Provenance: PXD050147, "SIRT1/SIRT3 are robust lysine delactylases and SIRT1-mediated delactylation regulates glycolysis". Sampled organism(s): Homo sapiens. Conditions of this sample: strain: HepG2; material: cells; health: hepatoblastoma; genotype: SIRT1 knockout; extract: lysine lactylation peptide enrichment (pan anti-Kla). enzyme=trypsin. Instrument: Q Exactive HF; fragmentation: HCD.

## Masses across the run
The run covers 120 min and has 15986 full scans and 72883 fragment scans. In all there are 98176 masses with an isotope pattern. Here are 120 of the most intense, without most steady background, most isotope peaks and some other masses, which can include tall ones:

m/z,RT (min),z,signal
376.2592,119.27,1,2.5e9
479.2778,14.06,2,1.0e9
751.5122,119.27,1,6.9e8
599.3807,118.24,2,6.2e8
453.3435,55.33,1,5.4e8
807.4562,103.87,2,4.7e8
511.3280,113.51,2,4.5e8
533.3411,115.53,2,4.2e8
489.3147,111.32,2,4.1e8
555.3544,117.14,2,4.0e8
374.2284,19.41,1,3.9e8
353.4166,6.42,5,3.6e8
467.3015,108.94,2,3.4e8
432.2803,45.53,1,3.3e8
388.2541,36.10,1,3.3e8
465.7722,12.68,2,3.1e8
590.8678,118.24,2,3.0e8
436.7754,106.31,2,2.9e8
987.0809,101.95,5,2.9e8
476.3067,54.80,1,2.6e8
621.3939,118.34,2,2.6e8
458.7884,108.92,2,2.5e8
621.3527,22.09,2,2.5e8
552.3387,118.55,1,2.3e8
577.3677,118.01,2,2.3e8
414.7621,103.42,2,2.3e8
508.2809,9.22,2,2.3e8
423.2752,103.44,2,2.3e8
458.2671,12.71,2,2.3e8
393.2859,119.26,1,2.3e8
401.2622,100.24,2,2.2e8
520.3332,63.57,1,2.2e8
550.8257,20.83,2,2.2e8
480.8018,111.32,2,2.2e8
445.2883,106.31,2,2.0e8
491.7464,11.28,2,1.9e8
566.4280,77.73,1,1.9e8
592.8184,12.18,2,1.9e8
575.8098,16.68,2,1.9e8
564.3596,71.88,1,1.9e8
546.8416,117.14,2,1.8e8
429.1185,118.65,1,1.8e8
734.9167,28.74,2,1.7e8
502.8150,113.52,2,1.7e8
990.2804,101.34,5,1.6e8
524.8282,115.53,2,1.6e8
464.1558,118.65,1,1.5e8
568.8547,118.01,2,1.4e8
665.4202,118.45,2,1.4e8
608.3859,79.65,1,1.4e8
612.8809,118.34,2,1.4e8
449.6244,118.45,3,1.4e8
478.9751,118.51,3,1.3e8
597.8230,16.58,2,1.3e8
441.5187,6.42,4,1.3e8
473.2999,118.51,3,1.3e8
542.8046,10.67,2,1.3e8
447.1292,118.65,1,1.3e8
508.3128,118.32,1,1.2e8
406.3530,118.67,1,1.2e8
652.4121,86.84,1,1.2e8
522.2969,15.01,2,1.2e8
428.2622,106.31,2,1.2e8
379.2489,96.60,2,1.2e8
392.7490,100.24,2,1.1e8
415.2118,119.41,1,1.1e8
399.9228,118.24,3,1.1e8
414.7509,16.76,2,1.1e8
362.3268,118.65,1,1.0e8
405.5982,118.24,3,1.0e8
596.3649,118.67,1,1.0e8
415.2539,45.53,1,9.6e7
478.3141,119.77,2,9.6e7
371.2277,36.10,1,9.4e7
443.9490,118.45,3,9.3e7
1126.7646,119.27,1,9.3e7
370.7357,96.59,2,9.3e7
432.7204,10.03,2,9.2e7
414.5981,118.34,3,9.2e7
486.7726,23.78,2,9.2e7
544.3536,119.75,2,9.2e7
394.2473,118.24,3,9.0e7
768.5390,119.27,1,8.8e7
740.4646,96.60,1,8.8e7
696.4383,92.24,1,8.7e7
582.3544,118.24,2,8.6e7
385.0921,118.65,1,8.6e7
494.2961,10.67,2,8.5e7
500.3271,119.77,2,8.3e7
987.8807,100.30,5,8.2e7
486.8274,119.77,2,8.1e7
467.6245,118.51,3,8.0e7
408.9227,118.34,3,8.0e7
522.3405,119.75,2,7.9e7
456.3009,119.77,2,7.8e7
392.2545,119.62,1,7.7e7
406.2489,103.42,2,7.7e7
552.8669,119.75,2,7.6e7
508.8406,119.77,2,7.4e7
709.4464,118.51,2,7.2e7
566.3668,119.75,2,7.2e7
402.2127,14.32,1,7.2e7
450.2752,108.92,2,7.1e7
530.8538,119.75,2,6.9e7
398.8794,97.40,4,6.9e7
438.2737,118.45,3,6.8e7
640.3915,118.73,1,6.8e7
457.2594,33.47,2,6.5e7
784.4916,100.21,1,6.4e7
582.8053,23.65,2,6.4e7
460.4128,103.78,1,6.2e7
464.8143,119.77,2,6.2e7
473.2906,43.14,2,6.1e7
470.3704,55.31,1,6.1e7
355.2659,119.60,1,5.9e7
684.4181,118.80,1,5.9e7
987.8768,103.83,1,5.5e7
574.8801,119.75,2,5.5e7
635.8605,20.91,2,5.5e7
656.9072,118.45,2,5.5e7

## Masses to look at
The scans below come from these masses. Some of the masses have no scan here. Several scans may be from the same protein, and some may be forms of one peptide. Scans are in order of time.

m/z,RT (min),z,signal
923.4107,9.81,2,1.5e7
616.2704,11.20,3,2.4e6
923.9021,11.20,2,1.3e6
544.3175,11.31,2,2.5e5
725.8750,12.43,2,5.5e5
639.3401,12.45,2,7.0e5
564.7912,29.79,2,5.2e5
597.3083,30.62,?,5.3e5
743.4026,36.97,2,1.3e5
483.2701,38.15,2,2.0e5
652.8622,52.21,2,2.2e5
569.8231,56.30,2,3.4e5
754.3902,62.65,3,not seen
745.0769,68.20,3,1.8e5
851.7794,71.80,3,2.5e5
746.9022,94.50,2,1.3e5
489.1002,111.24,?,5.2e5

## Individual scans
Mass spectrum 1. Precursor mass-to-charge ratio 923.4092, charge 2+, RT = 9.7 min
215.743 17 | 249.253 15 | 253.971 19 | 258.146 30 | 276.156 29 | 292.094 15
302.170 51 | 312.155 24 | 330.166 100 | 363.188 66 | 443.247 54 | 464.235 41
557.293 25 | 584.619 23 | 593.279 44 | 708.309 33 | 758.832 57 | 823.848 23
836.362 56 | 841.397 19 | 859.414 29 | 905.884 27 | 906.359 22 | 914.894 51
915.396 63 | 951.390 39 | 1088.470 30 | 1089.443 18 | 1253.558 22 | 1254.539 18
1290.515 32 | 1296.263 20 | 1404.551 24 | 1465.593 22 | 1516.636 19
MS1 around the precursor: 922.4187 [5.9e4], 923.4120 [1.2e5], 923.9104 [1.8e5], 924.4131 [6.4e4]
First choice: K[Lactyl]ELNSNHDGADETSEK, 0.75
Assigned peaks: y2-H2O (258.15) | y2 (276.16) | a2 (302.17) | b2-H2O (312.16) | b2 (330.17) | y3 (363.19) | b3 (443.25) | y4 (464.24) | b4 (557.29) | y5 (593.28) | y6 (708.31) | y14 2+ (758.83) | y8 (836.36) | precursor-NH3 2+ (914.89) | precursor-NH3 2+ iso1 (915.40) | y9 (951.39) | y14 (1516.64)

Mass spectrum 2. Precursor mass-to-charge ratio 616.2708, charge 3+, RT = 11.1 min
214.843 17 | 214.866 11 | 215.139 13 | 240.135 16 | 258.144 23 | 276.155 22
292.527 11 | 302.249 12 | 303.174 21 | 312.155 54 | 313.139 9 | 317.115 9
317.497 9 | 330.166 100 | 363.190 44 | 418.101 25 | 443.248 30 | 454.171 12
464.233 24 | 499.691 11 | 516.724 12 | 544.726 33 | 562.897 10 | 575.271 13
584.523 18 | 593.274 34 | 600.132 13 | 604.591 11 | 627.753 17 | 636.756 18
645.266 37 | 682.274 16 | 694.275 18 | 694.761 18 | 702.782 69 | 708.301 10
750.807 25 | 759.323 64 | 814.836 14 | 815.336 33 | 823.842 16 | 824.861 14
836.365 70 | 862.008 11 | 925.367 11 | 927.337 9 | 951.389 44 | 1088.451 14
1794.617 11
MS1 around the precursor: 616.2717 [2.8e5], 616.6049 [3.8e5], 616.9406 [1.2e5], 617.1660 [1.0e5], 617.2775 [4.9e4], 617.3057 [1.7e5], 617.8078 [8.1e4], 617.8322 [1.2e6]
First choice: K[Lactyl]ELN[Deamidated]SNHDGADETSEK, 0.85
Assigned peaks: y2-H2O (258.14) | y2 (276.16) | b2-H2O (312.16) | b2-NH3 (313.14) | b2 (330.17) | y3 (363.19) | b3 (443.25) | N[Deamidated]SNH internal (454.17) | y4 (464.23) | y10 2+ (544.73) | y5-H2O (575.27) | y5 (593.27) | y12-NH3 2+ (636.76) | y12 2+ (645.27) | y13-NH3 2+ (694.28) | y13 2+ (702.78) | y6 (708.30) | y14-NH3 2+ (750.81) | y14 2+ (759.32) | y15-H2O 2+ (814.84) | y15-NH3 2+ (815.34) | y15 2+ (823.84) | y8 (836.37) | y9 (951.39) | y10 (1088.45)

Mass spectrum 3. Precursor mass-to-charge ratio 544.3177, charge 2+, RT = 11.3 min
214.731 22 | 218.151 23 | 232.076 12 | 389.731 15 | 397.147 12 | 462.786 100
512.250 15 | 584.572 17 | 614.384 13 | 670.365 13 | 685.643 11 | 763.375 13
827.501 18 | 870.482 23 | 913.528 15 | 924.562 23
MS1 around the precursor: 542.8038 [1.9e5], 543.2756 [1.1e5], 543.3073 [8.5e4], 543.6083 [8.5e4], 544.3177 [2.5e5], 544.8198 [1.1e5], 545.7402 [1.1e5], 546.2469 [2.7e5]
First choice: YPGRPVK[Lactyl]AK, 0.90
Assigned peaks: y2 (218.15) | y8 2+ (462.79) | y5 (614.38) | b6 (670.37) | y7 (827.50) | b7 (870.48) | y8 (924.56)

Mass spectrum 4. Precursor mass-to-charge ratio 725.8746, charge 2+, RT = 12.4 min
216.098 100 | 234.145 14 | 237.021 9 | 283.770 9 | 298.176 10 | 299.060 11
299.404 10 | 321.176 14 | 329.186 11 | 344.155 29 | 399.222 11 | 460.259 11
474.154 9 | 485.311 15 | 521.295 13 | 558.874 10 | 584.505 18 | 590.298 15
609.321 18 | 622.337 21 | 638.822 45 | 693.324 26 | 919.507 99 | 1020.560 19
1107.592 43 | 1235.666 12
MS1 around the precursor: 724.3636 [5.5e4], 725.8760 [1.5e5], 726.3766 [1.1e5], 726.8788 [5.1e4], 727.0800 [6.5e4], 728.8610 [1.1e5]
First choice: SQQSTPK[Lactyl]TTVSSK, 0.75
Assigned peaks: b2 (216.10) | y2 (234.15) | PK[Lactyl] internal (298.18) | y3 (321.18) | b3 (344.16) | TPK[Lactyl] internal (399.22) | y8 2+ (460.26) | y5 (521.30) | y11-H2O 2+ (609.32) | y6 (622.34) | y8 (919.51) | y9 (1020.56) | y10 (1107.59) | y11 (1235.67)

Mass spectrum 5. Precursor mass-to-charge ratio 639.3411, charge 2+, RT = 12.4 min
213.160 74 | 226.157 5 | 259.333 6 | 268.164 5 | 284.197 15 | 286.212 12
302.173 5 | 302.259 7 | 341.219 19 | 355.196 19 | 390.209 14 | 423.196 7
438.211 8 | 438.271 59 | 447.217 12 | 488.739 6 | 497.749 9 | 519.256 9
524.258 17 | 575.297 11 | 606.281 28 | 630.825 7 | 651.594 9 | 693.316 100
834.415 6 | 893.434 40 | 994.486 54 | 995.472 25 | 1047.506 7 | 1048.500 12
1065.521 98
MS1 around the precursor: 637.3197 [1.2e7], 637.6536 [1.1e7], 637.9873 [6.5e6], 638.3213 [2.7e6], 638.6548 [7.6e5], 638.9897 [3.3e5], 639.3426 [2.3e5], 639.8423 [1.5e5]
First choice: VIATK[Lactyl]SSEQSR, 0.75
Assigned peaks: b2 (213.16) | b3 (284.20) | TK[Lactyl] internal (302.17) | y3 (390.21) | y7-H2O 2+ (438.21) | y7 2+ (447.22) | y8-H2O 2+ (488.74) | y8 2+ (497.75) | y4 (519.26) | y9-H2O 2+ (524.26) | y5 (606.28) | precursor-NH3 2+ (630.83) | y6 (693.32) | y7 (893.43) | y8 (994.49) | y9-H2O (1047.51) | y9-NH3 (1048.50) | y9 (1065.52)

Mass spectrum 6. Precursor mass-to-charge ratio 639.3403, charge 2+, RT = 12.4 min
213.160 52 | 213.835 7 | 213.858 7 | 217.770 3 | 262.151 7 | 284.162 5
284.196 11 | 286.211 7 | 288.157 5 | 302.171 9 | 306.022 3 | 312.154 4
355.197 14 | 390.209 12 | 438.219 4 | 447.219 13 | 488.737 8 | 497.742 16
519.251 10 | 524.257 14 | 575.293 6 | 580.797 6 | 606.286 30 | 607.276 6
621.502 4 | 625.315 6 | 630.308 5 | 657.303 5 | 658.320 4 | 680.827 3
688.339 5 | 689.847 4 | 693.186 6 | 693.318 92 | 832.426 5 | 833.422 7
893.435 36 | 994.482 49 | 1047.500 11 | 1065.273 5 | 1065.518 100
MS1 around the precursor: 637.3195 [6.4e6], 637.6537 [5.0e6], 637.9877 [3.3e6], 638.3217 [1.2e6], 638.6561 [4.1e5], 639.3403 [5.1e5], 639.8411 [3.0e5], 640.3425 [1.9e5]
First choice: VIATK[Lactyl]SSEQSR, 0.75
Assigned peaks: b2 (213.16) | y2 (262.15) | TK[Lactyl]-H2O internal (284.16) | b3 (284.20) | K[Lactyl]S internal (288.16) | TK[Lactyl] internal (302.17) | y3 (390.21) | y7-H2O 2+ (438.22) | y7 2+ (447.22) | y8-H2O 2+ (488.74) | y8 2+ (497.74) | y4 (519.25) | y9-H2O 2+ (524.26) | y10-H2O 2+ (580.80) | y5 (606.29) | y6 (693.32) | y7 (893.44) | y8 (994.48) | y9-H2O (1047.50) | y9 (1065.52)

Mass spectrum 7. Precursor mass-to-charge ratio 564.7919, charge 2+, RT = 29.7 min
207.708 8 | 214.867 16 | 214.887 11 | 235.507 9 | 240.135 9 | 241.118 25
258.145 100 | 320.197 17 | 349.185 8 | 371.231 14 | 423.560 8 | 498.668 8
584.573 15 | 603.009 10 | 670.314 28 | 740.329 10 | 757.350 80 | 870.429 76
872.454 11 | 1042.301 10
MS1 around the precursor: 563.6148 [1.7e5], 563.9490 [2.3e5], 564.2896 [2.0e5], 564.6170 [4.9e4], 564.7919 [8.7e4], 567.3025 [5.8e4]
First choice: GK[Lactyl]LSSSFSSR via the M+1 peak, 0.40
Assigned peaks: b2-H2O (240.14) | b2-NH3 (241.12) | b2 (258.15) | y3 (349.19) | b3 (371.23) | y6 (670.31) | y7-NH3 (740.33) | y7 (757.35) | y8 (870.43)

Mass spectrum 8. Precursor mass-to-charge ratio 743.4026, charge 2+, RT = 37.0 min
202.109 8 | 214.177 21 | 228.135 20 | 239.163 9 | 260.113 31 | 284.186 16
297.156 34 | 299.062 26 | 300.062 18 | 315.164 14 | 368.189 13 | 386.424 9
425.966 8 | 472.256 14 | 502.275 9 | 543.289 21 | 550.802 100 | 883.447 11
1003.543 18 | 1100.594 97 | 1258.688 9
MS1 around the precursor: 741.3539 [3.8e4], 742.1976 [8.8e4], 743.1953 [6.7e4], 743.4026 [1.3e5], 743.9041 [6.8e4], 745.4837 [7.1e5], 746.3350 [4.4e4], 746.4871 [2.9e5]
First choice: INSAPPTETK[Lactyl]SLR, 0.35
Assigned peaks: b2 (228.14) | b3-H2O (297.16) | b3 (315.16) | b4-H2O (368.19) | y8 2+ (502.28) | y9 2+ (550.80) | y8 (1003.54) | y9 (1100.59)

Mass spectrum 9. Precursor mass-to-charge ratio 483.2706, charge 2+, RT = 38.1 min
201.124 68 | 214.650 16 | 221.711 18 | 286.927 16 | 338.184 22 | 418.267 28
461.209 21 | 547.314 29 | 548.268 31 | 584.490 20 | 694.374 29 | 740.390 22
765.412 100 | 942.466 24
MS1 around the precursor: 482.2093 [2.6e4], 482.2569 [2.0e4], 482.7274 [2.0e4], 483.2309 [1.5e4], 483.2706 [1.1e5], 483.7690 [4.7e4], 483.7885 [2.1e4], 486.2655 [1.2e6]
First choice: SLAFEK[Lactyl]AK, 0.65 / SLAFEKAK[Lactyl], 0.05
Assigned peaks, assuming the first: b2 (201.12) | y3 (418.27) | y4 (547.31) | b5 (548.27) | y5 (694.37) | y6 (765.41)

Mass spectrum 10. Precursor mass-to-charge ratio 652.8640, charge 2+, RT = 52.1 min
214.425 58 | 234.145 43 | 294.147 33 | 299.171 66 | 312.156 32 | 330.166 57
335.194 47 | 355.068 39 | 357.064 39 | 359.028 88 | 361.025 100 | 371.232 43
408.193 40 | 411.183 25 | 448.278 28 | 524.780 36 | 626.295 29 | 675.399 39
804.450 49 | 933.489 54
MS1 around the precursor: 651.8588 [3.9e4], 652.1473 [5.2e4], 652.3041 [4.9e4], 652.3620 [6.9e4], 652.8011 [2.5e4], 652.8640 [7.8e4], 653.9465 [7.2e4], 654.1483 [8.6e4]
First choice: GIK[Lactyl]EEVQLTSK via the M+1 peak, 0.90
Assigned peaks: y2 (234.15) | y3 (335.19) | b3 (371.23) | y4 (448.28) | y6 (675.40) | y7 (804.45) | y8 (933.49)

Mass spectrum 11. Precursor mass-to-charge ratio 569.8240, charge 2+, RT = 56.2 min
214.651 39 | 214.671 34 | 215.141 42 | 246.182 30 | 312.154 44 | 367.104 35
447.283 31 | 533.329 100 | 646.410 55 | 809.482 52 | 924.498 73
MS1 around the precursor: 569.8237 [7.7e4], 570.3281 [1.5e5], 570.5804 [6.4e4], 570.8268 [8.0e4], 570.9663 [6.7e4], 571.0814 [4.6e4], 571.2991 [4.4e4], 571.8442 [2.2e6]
First choice: LTDYISK[Lactyl]VK, 0.75
Assigned peaks: b2 (215.14) | y2 (246.18) | b3-H2O (312.15) | y4 (533.33) | y5 (646.41) | y6 (809.48) | y7 (924.50)

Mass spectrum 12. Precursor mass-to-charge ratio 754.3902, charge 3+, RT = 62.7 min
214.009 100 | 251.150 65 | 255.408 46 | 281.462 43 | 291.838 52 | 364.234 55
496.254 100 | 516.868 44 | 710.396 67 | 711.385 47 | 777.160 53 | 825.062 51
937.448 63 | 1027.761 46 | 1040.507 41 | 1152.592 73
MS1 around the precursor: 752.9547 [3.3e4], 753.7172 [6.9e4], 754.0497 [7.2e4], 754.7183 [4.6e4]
First choice: IHISQEDNVANK[Lactyl]QTLASYR via the M+2 peak, 0.40
Assigned peaks: b2 (251.15) | b3 (364.23) | y4 (496.25) | y6 (710.40) | b8 (937.45) | y9 (1152.59)

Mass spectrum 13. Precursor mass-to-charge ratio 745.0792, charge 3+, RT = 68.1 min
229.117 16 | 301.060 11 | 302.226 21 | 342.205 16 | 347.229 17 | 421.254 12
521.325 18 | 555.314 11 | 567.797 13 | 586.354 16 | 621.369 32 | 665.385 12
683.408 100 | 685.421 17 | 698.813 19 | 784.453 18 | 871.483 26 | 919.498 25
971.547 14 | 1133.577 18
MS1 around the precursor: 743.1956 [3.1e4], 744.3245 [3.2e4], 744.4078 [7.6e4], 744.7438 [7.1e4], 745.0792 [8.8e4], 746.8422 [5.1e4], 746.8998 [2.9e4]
First choice: LGLHVTPSNVDQVSTPPAAK[Lactyl]K via the M+2 peak, 0.40
Assigned peaks: y6 2+ (342.21) | y2 (347.23) | b4 (421.25) | y5 (586.35) | b6 (621.37) | y6 (683.41) | y7 (784.45) | y8 (871.48) | b9 (919.50) | b11 (1133.58)

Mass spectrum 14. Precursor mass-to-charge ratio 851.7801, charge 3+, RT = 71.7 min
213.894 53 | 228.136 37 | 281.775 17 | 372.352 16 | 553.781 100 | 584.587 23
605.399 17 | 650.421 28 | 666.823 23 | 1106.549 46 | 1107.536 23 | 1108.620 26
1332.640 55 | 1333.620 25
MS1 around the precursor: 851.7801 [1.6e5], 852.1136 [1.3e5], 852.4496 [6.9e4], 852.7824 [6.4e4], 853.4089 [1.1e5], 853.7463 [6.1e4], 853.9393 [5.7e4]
First choice: none found

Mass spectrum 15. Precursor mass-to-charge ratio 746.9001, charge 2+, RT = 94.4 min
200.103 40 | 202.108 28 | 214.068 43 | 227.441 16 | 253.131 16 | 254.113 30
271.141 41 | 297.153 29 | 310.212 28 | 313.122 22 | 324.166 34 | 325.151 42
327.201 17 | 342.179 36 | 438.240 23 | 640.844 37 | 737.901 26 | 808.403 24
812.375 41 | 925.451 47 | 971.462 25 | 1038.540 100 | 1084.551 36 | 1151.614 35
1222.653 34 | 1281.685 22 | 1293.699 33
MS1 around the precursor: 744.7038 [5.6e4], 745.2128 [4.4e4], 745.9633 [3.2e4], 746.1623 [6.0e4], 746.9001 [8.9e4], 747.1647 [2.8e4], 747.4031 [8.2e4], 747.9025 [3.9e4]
First choice: QAAAIILNIYC[Carbamidomethyl]SR, 0.99
Assigned peaks: b2 (200.10) | b3-H2O (253.13) | b3-NH3 (254.11) | b3 (271.14) | b4-H2O (324.17) | b4-NH3 (325.15) | AAAI internal (327.20) | b4 (342.18) | b5-NH3 (438.24) | precursor-H2O 2+ (737.90) | y6 (812.38) | y7 (925.45) | y8 (1038.54) | y9 (1151.61) | y10 (1222.65) | y11 (1293.70)

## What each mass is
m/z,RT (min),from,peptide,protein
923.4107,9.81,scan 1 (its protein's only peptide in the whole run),K[Lactyl]ELNSNHDGADETSEK (uncertain),"SET, if the peptide is right (rests on one peptide)"
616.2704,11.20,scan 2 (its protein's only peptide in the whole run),K[Lactyl]ELN[Deamidated]SNHDGADETSEK,SET (rests on one peptide)
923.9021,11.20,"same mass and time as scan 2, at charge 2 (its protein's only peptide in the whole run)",K[Lactyl]ELN[Deamidated]SNHDGADETSEK,SET (rests on one peptide)
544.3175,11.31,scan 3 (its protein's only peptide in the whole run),YPGRPVK[Lactyl]AK,KIAA1958 (rests on one peptide)
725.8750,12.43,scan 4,SQQSTPK[Lactyl]TTVSSK (uncertain),"BAZ1A, if the peptide is right"
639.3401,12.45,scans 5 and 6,VIATK[Lactyl]SSEQSR (uncertain),"BAZ1A, if the peptide is right"
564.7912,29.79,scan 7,GK[Lactyl]LSSSFSSR via the M+1 peak (only a guess),"BAZ1A, if the peptide is right"
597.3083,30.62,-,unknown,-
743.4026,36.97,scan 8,INSAPPTETK[Lactyl]SLR (only a guess),"BAZ1A, if the peptide is right"
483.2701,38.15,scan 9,SLAFEK[Lactyl]AK (uncertain),"BAZ1A, if the peptide is right"
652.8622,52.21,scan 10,GIK[Lactyl]EEVQLTSK via the M+1 peak,GCN1
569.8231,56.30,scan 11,LTDYISK[Lactyl]VK (uncertain),"ARL6IP5, if the peptide is right"
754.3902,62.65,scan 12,IHISQEDNVANK[Lactyl]QTLASYR via the M+2 peak (only a guess),"BAZ1A, if the peptide is right"
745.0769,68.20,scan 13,LGLHVTPSNVDQVSTPPAAK[Lactyl]K via the M+2 peak (only a guess),"BAZ1A, if the peptide is right"
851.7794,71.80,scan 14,unknown,-
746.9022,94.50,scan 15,QAAAIILNIYC[Carbamidomethyl]SR,GCN1
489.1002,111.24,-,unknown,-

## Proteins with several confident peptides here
- Scans 10 and 15: 2 peptides of Stalled ribosome sensor GCN1 (GCN1, Q92616). These scans cover residues 819-829 and 2169-2181 of its 2671 residues.